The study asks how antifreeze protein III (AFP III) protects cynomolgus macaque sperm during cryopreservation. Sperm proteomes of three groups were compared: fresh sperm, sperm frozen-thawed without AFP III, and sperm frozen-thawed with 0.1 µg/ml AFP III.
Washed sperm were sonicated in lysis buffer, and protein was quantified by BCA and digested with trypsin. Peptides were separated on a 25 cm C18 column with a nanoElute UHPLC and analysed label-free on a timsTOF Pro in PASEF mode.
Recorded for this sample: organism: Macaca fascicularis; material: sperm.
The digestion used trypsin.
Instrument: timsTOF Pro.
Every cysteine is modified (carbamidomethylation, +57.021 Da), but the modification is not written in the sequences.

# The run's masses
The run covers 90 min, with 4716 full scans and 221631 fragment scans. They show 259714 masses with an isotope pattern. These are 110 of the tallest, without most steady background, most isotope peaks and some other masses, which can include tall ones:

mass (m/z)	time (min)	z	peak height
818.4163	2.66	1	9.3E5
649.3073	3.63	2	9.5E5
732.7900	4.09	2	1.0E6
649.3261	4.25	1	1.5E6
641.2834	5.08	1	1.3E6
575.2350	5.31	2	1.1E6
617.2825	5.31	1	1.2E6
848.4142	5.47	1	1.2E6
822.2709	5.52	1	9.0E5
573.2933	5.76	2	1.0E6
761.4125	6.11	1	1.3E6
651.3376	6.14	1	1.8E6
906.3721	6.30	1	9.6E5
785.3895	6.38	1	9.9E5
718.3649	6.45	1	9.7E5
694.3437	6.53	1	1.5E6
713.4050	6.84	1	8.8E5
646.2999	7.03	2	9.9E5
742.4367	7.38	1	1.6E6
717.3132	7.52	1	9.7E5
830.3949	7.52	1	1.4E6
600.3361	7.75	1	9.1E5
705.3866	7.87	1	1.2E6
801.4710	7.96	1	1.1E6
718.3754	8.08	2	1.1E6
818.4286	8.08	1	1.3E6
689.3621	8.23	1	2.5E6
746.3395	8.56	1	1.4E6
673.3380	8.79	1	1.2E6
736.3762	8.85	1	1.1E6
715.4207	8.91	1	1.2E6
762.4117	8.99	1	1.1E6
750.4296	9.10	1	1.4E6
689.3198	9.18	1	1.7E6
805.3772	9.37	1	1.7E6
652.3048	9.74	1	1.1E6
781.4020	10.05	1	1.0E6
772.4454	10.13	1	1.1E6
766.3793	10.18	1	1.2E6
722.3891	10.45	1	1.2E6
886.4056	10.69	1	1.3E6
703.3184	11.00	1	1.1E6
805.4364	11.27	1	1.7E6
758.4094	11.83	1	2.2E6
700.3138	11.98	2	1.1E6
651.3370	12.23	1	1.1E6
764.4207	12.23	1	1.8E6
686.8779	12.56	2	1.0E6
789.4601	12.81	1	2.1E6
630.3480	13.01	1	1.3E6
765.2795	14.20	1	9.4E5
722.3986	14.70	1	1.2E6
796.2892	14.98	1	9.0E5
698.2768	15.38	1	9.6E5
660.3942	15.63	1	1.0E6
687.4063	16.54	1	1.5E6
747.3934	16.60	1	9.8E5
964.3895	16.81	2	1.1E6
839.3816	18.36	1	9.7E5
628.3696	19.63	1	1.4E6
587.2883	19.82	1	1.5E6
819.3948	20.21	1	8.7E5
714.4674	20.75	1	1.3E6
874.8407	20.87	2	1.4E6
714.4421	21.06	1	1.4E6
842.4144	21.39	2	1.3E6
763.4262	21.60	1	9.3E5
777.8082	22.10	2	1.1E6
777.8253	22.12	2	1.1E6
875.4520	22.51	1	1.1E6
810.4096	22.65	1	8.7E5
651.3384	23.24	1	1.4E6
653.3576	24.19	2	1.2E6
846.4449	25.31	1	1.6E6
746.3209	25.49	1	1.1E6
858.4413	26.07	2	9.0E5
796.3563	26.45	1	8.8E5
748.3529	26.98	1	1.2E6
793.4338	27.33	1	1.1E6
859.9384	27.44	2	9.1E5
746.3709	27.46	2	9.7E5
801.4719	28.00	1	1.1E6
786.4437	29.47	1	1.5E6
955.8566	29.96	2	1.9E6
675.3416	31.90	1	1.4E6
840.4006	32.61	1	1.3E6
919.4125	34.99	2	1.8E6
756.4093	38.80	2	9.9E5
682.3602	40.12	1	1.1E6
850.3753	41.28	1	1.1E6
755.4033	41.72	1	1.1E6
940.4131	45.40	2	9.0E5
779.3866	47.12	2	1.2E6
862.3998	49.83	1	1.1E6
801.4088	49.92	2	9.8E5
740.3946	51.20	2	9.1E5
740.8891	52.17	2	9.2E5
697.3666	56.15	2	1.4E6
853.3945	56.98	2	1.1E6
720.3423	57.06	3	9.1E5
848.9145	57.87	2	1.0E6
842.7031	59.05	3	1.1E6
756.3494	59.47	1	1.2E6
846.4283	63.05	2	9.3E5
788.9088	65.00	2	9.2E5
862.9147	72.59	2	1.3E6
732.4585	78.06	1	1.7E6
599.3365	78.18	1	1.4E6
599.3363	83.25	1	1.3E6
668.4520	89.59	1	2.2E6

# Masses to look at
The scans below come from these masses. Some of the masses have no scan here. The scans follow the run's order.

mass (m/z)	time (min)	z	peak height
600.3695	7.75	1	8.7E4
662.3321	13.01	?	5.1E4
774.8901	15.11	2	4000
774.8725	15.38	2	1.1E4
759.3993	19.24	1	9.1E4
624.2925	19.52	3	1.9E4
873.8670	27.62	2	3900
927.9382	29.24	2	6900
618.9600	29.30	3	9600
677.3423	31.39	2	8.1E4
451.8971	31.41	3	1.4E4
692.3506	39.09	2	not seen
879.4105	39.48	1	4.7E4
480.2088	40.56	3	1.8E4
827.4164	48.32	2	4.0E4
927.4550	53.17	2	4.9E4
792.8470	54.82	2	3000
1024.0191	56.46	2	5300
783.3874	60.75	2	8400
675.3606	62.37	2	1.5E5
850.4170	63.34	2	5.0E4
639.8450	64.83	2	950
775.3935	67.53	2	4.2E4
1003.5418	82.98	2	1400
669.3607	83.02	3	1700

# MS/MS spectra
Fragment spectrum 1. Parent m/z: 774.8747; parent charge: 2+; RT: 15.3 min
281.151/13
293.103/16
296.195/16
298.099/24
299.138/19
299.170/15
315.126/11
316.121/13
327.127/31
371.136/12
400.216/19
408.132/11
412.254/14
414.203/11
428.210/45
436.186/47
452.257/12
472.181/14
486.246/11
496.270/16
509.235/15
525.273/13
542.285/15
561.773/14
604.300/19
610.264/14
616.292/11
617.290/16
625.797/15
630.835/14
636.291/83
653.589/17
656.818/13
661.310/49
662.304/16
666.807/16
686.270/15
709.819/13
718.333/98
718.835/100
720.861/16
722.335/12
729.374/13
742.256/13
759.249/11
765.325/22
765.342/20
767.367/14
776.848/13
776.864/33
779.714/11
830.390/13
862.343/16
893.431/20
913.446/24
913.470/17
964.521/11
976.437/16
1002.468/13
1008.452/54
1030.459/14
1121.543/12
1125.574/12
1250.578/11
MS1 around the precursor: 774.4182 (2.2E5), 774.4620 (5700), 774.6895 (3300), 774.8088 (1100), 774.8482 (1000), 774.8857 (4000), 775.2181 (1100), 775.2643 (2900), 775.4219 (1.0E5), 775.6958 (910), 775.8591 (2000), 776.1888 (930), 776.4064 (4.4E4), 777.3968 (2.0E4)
Candidate: INAEIDKESLCEK (secure)
Fragment annotation:
299.170 → b3+
315.126 → NAE internal
400.216 → a4+
428.210 → b4+
436.186 → y3+
617.290 → y10-NH3++
625.797 → y10++
636.291 → y5+
661.310 → y11++
709.819 → y12-NH3++
718.333 → y12++
718.835 → y12++ M+1
765.342 → y6+
893.431 → y7+
913.470 → b8+
1008.452 → y8+
1121.543 → y9+
1250.578 → y10+

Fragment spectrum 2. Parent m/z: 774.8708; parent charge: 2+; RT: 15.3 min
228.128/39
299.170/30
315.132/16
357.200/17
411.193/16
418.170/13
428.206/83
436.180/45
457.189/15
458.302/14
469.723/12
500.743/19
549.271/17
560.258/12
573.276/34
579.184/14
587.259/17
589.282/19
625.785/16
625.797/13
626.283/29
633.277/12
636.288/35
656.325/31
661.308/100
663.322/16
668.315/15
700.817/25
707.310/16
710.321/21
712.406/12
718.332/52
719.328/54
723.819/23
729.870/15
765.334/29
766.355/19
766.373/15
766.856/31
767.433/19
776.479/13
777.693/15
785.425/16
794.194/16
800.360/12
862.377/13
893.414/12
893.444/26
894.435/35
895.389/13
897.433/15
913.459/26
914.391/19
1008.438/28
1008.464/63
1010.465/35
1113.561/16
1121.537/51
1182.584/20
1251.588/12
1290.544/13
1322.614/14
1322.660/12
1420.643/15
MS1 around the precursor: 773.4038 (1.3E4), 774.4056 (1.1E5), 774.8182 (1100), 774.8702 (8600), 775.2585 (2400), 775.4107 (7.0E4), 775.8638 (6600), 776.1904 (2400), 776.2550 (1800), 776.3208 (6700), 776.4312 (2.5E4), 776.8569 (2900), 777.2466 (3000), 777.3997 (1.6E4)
Same precursor as scan 1 and at about the same time. Recurring here: that scan's y5+, y6+, y7+, y8+, y9+, y10++, y11++ and y12++.
Candidate: INAEIDKESLCEK (secure)
Fragment annotation:
228.128 → b2+
299.170 → b3+
411.193 → b4-NH3+
418.170 → y3-H2O+
428.206 → b4+
436.180 → y3+
500.743 → b9++
549.271 → y4+
625.797 → y10++
636.288 → y5+
656.325 → b6+
661.308 → y11++
718.332 → y12++
765.334 → y6+
766.373 → p-NH3++
893.444 → y7+
913.459 → b8+
1008.464 → y8+
1113.561 → b10+
1121.537 → y9+

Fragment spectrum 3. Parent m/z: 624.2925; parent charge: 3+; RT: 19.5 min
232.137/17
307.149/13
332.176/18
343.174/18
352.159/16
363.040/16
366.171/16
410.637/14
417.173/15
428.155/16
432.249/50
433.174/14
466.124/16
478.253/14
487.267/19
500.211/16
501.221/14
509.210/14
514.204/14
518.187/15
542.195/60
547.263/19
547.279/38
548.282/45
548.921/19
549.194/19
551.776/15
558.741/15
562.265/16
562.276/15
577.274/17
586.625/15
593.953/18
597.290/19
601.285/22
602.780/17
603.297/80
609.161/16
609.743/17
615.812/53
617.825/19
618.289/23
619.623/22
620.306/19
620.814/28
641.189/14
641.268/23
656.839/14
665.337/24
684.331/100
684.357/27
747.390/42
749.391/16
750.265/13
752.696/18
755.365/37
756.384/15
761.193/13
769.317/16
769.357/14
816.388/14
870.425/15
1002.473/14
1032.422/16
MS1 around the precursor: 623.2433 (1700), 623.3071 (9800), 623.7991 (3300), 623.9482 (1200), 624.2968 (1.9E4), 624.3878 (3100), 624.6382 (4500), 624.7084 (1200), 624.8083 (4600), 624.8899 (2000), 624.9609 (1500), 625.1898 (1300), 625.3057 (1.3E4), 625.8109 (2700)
Candidate: DAM[Oxidation]AHVAGFTVAHDVSAR (probable)
Fragment annotation:
432.249 → y4+
500.211 → b10-H2O++
542.195 → b5+
547.279 → y5+
551.776 → y10++
615.812 → y12++
618.289 → p-H2O+++
641.268 → b6+
665.337 → y13++
684.331 → y6+
755.365 → y7+
769.317 → b8+

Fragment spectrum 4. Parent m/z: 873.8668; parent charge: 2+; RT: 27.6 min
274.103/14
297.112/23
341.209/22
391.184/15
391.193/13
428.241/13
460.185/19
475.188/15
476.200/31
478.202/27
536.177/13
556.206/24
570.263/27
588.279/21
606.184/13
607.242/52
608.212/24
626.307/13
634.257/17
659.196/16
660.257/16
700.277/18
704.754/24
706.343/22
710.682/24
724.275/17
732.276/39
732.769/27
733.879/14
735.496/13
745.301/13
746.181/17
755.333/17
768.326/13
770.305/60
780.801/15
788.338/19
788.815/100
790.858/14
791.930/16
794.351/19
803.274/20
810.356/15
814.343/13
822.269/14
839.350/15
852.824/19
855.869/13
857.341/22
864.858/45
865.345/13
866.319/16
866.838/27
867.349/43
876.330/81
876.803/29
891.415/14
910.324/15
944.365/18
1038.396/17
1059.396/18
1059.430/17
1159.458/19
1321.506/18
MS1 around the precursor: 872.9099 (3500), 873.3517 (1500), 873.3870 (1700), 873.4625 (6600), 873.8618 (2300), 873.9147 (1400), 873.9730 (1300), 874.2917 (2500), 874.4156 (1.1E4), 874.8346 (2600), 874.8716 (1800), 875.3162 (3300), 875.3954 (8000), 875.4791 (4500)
Candidate: GLIGSCTNSSYEDMGR (secure)
Fragment annotation:
341.209 → b4+
428.241 → b5+
460.185 → y4-H2O+
478.202 → y4+
570.263 → b6-H2O+
588.279 → b6+
607.242 → y5+
660.257 → y11++
732.276 → y13++
770.305 → y6+
788.815 → y14++
839.350 → y7-H2O+
857.341 → y7+
864.858 → p-H2O++
865.345 → p-NH3++
944.365 → y8+
1159.458 → y10+

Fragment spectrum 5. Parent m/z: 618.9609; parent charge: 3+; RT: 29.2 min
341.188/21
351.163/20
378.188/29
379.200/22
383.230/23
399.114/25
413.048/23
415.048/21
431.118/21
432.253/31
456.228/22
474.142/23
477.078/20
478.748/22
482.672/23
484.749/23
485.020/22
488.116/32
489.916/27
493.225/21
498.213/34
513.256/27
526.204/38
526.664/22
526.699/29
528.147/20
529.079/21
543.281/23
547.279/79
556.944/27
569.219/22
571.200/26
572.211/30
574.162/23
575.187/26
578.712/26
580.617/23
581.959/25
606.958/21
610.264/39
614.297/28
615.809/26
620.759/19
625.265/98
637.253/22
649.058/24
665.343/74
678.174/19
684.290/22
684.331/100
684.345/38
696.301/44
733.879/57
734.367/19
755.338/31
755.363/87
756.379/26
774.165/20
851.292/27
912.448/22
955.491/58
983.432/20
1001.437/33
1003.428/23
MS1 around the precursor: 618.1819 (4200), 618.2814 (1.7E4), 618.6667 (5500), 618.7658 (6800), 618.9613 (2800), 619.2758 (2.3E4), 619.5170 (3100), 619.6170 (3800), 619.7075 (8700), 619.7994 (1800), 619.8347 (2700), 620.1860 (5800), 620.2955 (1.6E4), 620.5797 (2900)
Compared with scan 3, this peptide measures about 15.99 Da lighter. Shared peaks include that scan's y4+, y5+, y6+, y7+, y12++ and y13++. Moved by the same mass: that scan's b5+ to 526.204, b6+ to 625.265.
Candidate: DAMAHVAGFTVAHDVSAR (secure)
Fragment annotation:
378.188 → y7++
432.253 → y4+
526.204 → b5+
543.281 → y10-NH3++
547.279 → y5+
556.944 → y16+++
580.617 → y17+++
615.809 → y12++
625.265 → b6+
665.343 → y13++
684.345 → y6+
696.301 → b7+
733.879 → y14++
755.363 → y7+
955.491 → y9+
983.432 → b10-H2O+
1001.437 → b10+

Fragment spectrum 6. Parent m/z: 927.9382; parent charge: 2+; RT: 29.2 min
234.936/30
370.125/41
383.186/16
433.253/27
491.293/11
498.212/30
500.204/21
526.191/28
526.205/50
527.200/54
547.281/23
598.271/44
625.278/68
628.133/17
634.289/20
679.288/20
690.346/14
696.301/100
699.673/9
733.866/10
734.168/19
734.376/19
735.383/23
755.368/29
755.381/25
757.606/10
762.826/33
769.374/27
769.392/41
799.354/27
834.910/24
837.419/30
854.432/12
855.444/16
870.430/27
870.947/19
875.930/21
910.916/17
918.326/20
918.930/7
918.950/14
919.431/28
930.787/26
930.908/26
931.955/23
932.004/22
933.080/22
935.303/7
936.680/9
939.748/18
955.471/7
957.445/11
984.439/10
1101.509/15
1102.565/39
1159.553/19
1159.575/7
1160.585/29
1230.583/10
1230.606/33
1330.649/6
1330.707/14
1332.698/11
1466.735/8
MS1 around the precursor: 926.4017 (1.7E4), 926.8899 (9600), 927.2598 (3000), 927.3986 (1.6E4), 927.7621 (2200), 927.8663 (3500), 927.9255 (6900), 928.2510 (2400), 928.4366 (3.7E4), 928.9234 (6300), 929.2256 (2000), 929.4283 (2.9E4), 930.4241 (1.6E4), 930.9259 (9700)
The same neutral mass as scan 5, at another charge and at about the same time. Recurring here: scan 5's b5+, b6+, b7+, y5+, y9+ and y14++.
Candidate: DAMAHVAGFTVAHDVSAR (secure)
Fragment annotation:
498.212 → a5+
526.205 → b5+
547.281 → y5+
625.278 → b6+
696.301 → b7+
733.866 → y14++
755.381 → y7+
769.392 → y15++
834.910 → y16++
837.419 → y8-NH3+
854.432 → y8+
870.430 → y17++
918.950 → p-H2O++
919.431 → p-NH3++
955.471 → y9+
1102.565 → y10+
1159.575 → y11+
1230.606 → y12+
1466.735 → y14+

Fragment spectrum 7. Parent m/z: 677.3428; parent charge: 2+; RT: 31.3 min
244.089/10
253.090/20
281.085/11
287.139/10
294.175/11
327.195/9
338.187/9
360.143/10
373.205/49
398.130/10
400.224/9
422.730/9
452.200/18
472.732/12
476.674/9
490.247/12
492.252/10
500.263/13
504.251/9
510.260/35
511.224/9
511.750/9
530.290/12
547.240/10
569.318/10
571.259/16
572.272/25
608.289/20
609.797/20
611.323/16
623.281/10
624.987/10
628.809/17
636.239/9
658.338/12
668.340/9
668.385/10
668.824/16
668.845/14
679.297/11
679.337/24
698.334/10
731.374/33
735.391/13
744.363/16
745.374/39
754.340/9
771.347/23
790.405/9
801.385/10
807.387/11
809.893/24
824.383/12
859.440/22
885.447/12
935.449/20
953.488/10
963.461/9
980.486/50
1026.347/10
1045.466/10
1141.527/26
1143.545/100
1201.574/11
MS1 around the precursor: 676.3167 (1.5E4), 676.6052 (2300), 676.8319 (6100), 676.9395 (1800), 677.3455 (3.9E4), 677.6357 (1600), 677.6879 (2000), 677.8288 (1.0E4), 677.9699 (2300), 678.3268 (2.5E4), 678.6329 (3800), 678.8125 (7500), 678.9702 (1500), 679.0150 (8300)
Candidate: PIYGVQWHPEK (secure)
Fragment annotation:
373.205 → y3+
452.200 → QWH internal
492.252 → y4-H2O+
510.260 → y4+
530.290 → b5+
572.272 → y9++
628.809 → y10++
658.338 → b6+
668.340 → p-H2O++
668.824 → p-NH3++
668.845 → p-H2O++ M+1
824.383 → y6+
963.461 → y8-NH3+
980.486 → y8+
1143.545 → y9+

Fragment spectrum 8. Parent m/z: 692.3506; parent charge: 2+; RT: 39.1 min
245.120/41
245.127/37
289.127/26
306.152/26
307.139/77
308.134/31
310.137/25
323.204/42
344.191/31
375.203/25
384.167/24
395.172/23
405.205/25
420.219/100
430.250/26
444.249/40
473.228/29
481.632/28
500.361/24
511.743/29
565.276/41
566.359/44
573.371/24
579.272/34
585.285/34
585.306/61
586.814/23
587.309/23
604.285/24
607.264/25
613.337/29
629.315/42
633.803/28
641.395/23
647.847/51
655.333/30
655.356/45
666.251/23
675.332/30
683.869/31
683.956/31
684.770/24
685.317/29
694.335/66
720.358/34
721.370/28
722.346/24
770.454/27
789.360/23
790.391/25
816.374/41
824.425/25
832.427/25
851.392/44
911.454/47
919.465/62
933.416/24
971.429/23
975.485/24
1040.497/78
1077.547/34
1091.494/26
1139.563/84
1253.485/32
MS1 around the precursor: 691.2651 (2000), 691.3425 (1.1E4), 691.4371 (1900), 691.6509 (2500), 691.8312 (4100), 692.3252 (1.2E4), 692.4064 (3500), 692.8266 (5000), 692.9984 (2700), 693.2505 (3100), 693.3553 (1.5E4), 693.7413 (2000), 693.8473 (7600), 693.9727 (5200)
Candidate: PFVESYQIICK (probable)
Fragment annotation:
245.127 → b2+
289.127 → y2-H2O+
307.139 → y2+
344.191 → b3+
420.219 → y3+
473.228 → b4+
511.743 → y8-H2O++
824.425 → y6+
851.392 → b7+
911.454 → y7+
1040.497 → y8+
1077.547 → b9+
1139.563 → y9+

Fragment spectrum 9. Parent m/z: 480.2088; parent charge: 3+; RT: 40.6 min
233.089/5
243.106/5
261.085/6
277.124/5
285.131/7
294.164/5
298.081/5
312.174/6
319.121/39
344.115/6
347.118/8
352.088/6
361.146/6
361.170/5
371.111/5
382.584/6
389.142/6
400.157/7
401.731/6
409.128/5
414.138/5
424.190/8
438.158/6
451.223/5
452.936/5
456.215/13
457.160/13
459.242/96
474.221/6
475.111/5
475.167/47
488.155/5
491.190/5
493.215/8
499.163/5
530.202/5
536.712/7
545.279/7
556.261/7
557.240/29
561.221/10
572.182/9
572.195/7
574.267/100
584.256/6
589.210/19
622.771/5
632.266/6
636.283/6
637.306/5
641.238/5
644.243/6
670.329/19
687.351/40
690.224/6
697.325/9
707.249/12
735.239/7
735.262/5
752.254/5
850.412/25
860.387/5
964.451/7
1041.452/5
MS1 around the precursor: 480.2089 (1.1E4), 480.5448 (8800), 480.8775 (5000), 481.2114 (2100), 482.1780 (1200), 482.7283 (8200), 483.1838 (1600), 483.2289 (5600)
Candidate: no peptide assigned

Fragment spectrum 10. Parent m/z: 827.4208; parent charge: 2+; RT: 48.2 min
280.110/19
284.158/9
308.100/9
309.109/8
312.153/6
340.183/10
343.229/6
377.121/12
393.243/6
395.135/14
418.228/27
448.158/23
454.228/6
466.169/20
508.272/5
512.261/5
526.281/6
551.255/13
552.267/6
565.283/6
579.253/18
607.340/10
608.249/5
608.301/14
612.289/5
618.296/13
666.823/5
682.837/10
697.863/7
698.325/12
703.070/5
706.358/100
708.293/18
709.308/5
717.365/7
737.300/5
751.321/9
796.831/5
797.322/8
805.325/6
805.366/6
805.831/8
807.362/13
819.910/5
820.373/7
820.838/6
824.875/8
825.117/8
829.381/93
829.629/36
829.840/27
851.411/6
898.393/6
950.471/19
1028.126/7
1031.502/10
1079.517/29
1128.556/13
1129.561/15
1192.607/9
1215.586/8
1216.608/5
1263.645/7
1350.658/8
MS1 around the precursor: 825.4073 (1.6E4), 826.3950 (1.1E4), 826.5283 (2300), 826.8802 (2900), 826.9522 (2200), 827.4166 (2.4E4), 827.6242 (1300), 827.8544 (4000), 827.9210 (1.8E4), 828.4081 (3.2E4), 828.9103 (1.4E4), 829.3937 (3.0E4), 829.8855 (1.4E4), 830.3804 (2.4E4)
Candidate: ELPVSPWQVAEPSSK (secure)
Fragment annotation:
284.158 → PVS internal
340.183 → b3+
418.228 → y4+
508.272 → b5-H2O+
526.281 → b5+
608.301 → y11++
618.296 → y6+
706.358 → y13++
717.365 → y7+
1031.502 → y9+
1128.556 → y10+
1129.561 → y10+ M+1
1215.586 → y11+

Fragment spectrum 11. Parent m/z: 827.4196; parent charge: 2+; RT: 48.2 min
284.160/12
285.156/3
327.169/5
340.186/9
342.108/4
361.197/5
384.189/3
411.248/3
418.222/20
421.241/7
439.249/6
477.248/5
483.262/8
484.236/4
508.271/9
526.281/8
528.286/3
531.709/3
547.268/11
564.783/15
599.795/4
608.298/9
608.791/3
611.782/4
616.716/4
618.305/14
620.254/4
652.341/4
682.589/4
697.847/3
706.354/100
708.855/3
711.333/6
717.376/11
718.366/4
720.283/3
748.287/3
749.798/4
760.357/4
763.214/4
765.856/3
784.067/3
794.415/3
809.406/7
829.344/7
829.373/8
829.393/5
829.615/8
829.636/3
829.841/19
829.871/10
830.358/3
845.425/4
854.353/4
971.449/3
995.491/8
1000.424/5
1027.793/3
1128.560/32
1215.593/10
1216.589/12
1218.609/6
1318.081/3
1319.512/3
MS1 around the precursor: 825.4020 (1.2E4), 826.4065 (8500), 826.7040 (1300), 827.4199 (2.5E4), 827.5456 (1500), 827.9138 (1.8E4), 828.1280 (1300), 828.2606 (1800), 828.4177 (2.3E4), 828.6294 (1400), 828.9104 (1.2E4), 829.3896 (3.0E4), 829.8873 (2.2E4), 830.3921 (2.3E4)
The same precursor as scan 10 and at about the same time. The peaks in common include scan 10's b5+, y4+, y6+, y7+, y10+, y11+, y11++ and y13++.
Candidate: ELPVSPWQVAEPSSK (secure)
Fragment annotation:
284.160 → PVS internal
340.186 → b3+
418.222 → y4+
421.241 → b4-H2O+
439.249 → b4+
508.271 → b5-H2O+
526.281 → b5+
547.268 → y5+
564.783 → y10++
599.795 → y11-NH3++
608.298 → y11++
618.305 → y6+
697.847 → y13-NH3++
706.354 → y13++
717.376 → y7+
809.406 → b7+
845.425 → y8+
1128.560 → y10+
1215.593 → y11+
1216.589 → y11+ M+1
1218.609 → b11-H2O+

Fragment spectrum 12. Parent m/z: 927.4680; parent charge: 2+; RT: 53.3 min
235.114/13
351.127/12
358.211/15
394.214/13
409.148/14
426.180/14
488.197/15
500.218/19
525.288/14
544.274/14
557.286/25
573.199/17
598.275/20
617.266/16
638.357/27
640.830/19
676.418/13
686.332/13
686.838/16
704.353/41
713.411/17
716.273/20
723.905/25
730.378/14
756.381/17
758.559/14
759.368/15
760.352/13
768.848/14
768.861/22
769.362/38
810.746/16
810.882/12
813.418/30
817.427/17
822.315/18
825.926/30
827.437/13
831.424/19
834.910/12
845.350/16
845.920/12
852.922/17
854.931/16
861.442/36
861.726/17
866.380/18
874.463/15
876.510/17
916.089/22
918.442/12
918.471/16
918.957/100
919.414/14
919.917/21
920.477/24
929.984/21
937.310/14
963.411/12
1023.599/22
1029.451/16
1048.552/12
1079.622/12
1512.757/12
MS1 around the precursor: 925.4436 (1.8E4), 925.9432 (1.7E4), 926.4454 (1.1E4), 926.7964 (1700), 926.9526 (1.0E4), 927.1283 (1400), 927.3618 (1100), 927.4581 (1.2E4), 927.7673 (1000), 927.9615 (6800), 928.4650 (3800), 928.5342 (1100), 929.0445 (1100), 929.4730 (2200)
Candidate: QTISNACGTIGLIHAIAN (uncertain)
Fragment annotation:
525.288 → y5+
544.274 → b5+
598.275 → b6-NH3+
638.357 → y6+
704.353 → y14-NH3++
756.381 → y15++
817.427 → b16-NH3++
825.926 → b16++
852.922 → b17-NH3++
854.931 → y17-NH3++
861.442 → b17++
918.471 → p-H2O++
918.957 → p-NH3++
1029.451 → b10-NH3+
1079.622 → y11+

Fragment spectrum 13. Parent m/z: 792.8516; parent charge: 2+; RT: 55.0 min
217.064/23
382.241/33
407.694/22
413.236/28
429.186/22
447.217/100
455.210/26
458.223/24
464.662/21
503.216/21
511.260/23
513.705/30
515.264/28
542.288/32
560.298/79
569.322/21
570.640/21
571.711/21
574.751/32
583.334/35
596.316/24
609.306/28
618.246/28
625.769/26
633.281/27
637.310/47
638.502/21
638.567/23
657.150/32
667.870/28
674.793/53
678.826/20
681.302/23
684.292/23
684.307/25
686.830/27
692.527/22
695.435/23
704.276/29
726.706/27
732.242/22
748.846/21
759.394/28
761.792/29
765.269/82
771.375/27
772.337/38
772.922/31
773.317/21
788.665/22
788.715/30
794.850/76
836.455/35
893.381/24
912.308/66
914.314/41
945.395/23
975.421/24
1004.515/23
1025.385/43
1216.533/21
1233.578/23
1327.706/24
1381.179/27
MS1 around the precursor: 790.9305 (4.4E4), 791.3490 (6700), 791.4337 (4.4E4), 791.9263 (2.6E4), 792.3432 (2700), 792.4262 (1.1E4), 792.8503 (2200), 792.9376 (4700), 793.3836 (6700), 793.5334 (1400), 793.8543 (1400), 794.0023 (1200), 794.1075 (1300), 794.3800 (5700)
Candidate: FALDLLM[Oxidation]EDGECR (favoured)
Fragment annotation:
447.217 → b4+
542.288 → b5-H2O+
560.298 → b5+
618.246 → y10-H2O++
674.793 → y11-H2O++
765.269 → y6+
912.308 → y7+
1025.385 → y8+

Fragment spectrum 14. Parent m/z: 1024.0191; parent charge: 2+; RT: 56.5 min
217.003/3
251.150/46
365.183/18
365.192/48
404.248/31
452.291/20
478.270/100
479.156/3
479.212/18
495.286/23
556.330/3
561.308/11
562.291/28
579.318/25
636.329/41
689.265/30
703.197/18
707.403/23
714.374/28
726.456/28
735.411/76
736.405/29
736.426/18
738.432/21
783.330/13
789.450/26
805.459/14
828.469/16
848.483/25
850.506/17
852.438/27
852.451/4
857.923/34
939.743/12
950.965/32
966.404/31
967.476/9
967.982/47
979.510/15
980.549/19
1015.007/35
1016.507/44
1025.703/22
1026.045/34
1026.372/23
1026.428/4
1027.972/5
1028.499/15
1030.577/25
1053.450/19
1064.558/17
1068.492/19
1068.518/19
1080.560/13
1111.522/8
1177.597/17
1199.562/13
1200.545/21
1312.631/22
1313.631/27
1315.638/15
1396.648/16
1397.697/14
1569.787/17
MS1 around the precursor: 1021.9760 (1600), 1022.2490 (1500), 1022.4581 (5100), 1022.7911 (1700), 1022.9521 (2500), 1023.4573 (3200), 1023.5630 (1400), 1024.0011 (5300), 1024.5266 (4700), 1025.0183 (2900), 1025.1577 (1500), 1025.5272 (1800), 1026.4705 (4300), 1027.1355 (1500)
Candidate: LHNITGVLMTDSDFVSAVK (secure)
Fragment annotation:
251.150 → b2+
365.192 → b3+
404.248 → y4+
478.270 → b4+
561.308 → b5-H2O+
562.291 → b5-NH3+
579.318 → b5+
735.411 → b7+
848.483 → b8+
852.451 → y8+
950.965 → b18++
967.476 → y9+
1015.007 → p-H2O++
1068.518 → y10+
1177.597 → b11-H2O+
1199.562 → y11+
1312.631 → y12+
1313.631 → y12+ M+1
1397.697 → b13+
1569.787 → y15+

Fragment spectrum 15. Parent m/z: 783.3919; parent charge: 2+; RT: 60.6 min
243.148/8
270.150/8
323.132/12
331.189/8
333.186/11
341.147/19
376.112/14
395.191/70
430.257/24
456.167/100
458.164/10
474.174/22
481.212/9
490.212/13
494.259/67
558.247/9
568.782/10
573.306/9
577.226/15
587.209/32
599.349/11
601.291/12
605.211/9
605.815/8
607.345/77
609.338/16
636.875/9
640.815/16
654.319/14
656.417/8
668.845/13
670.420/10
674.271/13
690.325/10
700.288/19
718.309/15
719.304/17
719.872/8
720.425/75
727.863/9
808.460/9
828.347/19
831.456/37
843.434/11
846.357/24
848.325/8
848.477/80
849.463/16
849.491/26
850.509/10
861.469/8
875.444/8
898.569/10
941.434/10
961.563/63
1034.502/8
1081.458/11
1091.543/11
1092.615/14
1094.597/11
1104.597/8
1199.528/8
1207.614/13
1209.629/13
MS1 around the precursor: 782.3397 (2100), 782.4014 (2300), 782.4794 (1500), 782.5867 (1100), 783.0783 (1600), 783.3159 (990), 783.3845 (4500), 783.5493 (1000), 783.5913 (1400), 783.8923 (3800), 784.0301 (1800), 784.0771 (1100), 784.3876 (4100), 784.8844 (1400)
Candidate: ETQDMLQLLVM[Oxidation]TK (secure)
Fragment annotation:
341.147 → b3-H2O+
395.191 → y3+
456.167 → b4-H2O+
474.174 → b4+
494.259 → y4+
577.226 → a5+
587.209 → b5-H2O+
605.211 → b5+
607.345 → y5+
700.288 → b6-H2O+
718.309 → b6+
720.425 → y6+
828.347 → b7-H2O+
831.456 → y7-NH3+
846.357 → b7+
848.477 → y7+
941.434 → b8-H2O+
961.563 → y8+
1092.615 → y9+
1207.614 → y10+

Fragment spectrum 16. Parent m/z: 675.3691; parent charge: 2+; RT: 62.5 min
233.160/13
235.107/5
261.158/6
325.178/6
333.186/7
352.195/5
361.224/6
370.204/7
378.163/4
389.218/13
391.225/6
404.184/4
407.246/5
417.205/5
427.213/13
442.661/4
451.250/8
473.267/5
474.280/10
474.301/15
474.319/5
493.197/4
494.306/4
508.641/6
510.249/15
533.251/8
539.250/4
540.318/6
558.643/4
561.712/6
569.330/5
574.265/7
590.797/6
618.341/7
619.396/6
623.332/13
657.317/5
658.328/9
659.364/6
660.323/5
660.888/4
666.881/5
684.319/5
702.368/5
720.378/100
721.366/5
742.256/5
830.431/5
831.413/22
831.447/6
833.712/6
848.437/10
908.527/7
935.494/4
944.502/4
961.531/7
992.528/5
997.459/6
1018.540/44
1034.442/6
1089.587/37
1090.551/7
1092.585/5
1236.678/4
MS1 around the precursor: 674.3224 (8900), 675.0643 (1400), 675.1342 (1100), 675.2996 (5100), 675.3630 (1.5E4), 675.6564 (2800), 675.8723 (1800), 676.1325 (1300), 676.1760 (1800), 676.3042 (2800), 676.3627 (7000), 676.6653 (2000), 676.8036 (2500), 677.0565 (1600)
Candidate: LFAGLQPLTN[Deamidated]FK (probable)
Fragment annotation:
233.160 → a2+
261.158 → b2+
370.204 → AGLQ internal
389.218 → b4+
427.213 → PLTN[Deamidated] internal
510.249 → y4+
623.332 → y5+
702.368 → y6-H2O+
720.378 → y6+
830.431 → y7-H2O+
831.413 → y7-NH3+
848.437 → y7+
944.502 → y8-NH3+
961.531 → y8+
1018.540 → y9+
1089.587 → y10+
1236.678 → y11+

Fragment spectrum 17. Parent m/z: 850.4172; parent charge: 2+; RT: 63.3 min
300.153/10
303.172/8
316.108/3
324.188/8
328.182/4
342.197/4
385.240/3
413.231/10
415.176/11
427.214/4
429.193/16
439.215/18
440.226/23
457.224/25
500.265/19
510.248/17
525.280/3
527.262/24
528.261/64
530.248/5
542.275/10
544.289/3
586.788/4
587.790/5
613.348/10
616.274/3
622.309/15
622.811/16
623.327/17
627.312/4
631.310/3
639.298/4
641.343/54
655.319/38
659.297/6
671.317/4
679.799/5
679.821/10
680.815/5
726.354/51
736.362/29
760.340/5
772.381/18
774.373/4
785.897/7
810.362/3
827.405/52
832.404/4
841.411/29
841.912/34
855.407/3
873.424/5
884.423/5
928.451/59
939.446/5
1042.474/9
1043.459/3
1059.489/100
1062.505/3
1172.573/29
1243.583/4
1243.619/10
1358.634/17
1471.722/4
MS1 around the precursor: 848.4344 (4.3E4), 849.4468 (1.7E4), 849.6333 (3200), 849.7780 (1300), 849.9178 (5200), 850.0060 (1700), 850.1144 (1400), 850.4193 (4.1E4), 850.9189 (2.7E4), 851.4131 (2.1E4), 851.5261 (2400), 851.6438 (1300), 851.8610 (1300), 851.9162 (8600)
Candidate: EVIDAIMTTAQSHQR (secure)
Fragment annotation:
300.153 → IDA internal
303.172 → y2+
324.188 → b3-H2O+
328.182 → VID internal
342.197 → b3+
439.215 → b4-H2O+
457.224 → b4+
500.265 → a5+
510.248 → b5-H2O+
527.262 → y4+
528.261 → b5+
530.248 → y9++
586.788 → y10++
613.348 → a6+
622.309 → y11++
622.811 → y11++ M+1
623.327 → b6-H2O+
641.343 → b6+
655.319 → y5+
679.821 → y12++
726.354 → y6+
736.362 → y13++
772.381 → b7+
785.897 → y14++
827.405 → y7+
841.411 → p-H2O++
841.912 → p-NH3++
873.424 → b8+
928.451 → y8+
1042.474 → y9-NH3+
1059.489 → y9+
1172.573 → y10+
1243.583 → b12-NH3+
1243.619 → y11+
1358.634 → y12+
1471.722 → y13+

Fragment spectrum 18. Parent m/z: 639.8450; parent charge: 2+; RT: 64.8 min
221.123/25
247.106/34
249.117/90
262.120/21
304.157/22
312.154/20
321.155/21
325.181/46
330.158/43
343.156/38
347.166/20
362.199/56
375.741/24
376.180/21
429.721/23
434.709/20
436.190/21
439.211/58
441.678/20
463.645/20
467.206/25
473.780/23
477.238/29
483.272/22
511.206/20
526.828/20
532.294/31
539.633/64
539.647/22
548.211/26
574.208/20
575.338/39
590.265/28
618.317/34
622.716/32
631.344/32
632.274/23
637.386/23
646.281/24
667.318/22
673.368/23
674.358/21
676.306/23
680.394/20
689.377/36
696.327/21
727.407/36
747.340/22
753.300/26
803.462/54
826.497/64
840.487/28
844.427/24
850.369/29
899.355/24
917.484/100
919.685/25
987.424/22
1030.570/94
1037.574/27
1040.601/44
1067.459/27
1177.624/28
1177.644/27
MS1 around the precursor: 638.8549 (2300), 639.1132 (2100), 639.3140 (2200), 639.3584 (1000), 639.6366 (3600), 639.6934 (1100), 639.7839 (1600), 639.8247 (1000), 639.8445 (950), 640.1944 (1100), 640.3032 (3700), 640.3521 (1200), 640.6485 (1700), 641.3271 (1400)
Candidate: TFLDLNLDLSK (secure)
Fragment annotation:
221.123 → a2+
362.199 → b3+
477.238 → b4+
575.338 → y5+
631.344 → p-NH3++
689.377 → y6+
917.484 → y8+
1030.570 → y9+
1177.644 → y10+

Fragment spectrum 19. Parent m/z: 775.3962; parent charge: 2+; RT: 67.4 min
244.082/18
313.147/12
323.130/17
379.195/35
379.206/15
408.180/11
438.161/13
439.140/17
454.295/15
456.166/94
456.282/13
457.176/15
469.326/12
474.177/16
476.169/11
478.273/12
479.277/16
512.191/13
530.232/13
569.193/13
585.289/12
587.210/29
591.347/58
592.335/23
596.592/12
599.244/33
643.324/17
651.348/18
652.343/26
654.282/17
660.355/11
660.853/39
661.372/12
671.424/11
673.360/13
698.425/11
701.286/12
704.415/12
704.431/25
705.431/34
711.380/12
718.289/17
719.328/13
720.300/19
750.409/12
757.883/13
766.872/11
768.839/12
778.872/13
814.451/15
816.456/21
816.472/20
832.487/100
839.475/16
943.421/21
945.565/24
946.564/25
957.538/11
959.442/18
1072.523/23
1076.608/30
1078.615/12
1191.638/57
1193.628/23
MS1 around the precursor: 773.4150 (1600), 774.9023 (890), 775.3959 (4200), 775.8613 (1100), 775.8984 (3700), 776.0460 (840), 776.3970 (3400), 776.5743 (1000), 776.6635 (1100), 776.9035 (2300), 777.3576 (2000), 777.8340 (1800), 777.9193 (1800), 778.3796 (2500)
Compared with scan 15, this peptide measures about 15.99 Da lighter. Shared peaks include scan 15's b4+. Moved by the same mass: scan 15's y3+ to 379.195, y5+ to 591.347, y6+ to 704.431, y7+ to 832.487, y8+ to 945.565.
Candidate: ETQDMLQLLVMTK (secure)
Fragment annotation:
379.195 → y3+
454.295 → QLLV internal
456.166 → b4-H2O+
474.177 → b4+
587.210 → b5-H2O+
591.347 → y5+
651.348 → y11-H2O++
660.355 → y11++
704.431 → y6+
766.872 → p-NH3++
832.487 → y7+
945.565 → y8+
946.564 → y8+ M+1
959.442 → b8+
1072.523 → b9+
1076.608 → y9+
1191.638 → y10+

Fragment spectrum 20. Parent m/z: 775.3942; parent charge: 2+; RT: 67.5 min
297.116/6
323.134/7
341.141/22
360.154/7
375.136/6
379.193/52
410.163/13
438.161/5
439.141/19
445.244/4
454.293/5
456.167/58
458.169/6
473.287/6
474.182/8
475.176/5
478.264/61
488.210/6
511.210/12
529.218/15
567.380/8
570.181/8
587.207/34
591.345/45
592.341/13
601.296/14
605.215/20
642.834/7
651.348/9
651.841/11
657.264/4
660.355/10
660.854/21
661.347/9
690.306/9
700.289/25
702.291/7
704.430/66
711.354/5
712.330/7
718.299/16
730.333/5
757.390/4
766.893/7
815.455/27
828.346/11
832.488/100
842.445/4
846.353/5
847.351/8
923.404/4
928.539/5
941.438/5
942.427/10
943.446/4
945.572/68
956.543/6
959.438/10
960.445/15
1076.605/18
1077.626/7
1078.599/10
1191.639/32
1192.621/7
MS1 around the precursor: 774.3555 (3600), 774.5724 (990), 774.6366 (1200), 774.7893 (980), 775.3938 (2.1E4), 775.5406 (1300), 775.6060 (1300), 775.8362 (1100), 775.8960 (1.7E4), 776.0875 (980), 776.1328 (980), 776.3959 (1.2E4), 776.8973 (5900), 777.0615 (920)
Same precursor as scan 19 and at about the same time. Recurring here: that scan's y3+, y5+, y6+, y7+, y8+, y9+, y10+ and y11++.
Candidate: ETQDMLQLLVMTK (secure)
Fragment annotation:
341.141 → b3-H2O+
360.154 → DML internal
379.193 → y3+
445.244 → LVMT internal
456.167 → b4-H2O+
473.287 → y8++
474.182 → b4+
478.264 → y4+
488.210 → QDML internal
587.207 → b5-H2O+
591.345 → y5+
605.215 → b5+
651.348 → y11-H2O++
651.841 → y11-NH3++
660.355 → y11++
690.306 → a6+
700.289 → b6-H2O+
704.430 → y6+
718.299 → b6+
815.455 → y7-NH3+
828.346 → b7-H2O+
832.488 → y7+
846.353 → b7+
928.539 → y8-NH3+
941.438 → b8-H2O+
942.427 → b8-NH3+
945.572 → y8+
959.438 → b8+
1076.605 → y9+
1191.639 → y10+

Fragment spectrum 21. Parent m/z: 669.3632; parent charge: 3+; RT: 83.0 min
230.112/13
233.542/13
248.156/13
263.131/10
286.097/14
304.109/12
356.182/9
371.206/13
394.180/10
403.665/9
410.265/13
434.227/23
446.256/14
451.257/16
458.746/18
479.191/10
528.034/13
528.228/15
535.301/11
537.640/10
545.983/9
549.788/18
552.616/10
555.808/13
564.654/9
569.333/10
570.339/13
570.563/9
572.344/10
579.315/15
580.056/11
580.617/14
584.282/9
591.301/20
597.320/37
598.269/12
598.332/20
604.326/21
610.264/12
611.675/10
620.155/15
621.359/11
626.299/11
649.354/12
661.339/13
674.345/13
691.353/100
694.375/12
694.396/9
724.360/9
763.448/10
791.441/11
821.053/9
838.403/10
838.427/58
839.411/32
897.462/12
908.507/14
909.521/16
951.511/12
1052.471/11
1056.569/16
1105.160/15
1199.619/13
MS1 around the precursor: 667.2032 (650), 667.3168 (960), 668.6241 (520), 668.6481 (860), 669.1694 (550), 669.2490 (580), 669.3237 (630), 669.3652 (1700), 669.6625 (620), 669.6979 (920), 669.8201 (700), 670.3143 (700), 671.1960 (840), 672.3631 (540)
Candidate: AGLQNLPITFLFSDTQIK (probable)
Fragment annotation:
304.109 → SDT internal
549.788 → y9++
569.333 → a6+
579.315 → b6-H2O+
591.301 → y10-H2O++
597.320 → b6+
604.326 → y5+
674.345 → y6-NH3+
691.353 → y6+
694.396 → b7+
838.427 → y7+
908.507 → b9+
951.511 → y8+
1199.619 → y10+

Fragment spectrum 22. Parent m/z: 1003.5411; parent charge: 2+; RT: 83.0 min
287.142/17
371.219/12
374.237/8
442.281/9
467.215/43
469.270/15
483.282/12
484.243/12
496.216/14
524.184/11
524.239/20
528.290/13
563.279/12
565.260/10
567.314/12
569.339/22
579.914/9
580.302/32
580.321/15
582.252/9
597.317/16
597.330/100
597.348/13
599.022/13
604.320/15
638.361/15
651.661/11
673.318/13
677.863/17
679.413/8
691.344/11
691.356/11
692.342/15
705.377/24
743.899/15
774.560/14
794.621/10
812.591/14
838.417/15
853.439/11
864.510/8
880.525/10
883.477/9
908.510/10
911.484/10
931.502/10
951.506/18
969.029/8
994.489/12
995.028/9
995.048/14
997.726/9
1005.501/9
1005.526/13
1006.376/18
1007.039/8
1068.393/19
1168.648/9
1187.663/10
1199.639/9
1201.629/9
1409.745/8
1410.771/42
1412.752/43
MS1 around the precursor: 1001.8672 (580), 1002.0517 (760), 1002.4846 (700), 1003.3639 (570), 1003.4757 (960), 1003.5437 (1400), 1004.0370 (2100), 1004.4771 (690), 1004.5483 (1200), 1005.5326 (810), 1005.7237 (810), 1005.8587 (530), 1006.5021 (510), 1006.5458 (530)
The same neutral mass as scan 21, in a different charge state and at about the same time. The peaks in common include that scan's b6+, b9+, y5+, y6+, y7+, y8+ and y10+.
Candidate: AGLQNLPITFLFSDTQIK (probable)
Fragment annotation:
371.219 → y3-NH3+
467.215 → b5-NH3+
469.270 → LQNL internal
484.243 → b5+
580.302 → b6-NH3+
597.330 → b6+
604.320 → y5+
691.356 → y6+
705.377 → y12++
838.417 → y7+
908.510 → b9+
951.506 → y8+
995.048 → p-NH3++
1168.648 → b11+
1199.639 → y10+
1409.745 → y12+

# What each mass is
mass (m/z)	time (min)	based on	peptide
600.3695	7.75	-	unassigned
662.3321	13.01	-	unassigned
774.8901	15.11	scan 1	INAEIDKESLCEK
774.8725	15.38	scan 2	INAEIDKESLCEK
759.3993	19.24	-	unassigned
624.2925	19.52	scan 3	DAM[Oxidation]AHVAGFTVAHDVSAR
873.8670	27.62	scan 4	GLIGSCTNSSYEDMGR
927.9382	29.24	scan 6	DAMAHVAGFTVAHDVSAR
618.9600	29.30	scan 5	DAMAHVAGFTVAHDVSAR
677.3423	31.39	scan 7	PIYGVQWHPEK
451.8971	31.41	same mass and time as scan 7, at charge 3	PIYGVQWHPEK
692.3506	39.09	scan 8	PFVESYQIICK
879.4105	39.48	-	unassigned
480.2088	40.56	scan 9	unassigned
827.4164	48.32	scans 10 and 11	ELPVSPWQVAEPSSK
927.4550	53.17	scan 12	QTISNACGTIGLIHAIAN (only a guess)
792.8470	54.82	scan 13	FALDLLM[Oxidation]EDGECR (uncertain)
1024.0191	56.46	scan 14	LHNITGVLMTDSDFVSAVK
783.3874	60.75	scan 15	ETQDMLQLLVM[Oxidation]TK
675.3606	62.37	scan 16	LFAGLQPLTN[Deamidated]FK
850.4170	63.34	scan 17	EVIDAIMTTAQSHQR
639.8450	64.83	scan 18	TFLDLNLDLSK
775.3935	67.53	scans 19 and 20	ETQDMLQLLVMTK
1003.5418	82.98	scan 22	AGLQNLPITFLFSDTQIK
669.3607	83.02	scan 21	AGLQNLPITFLFSDTQIK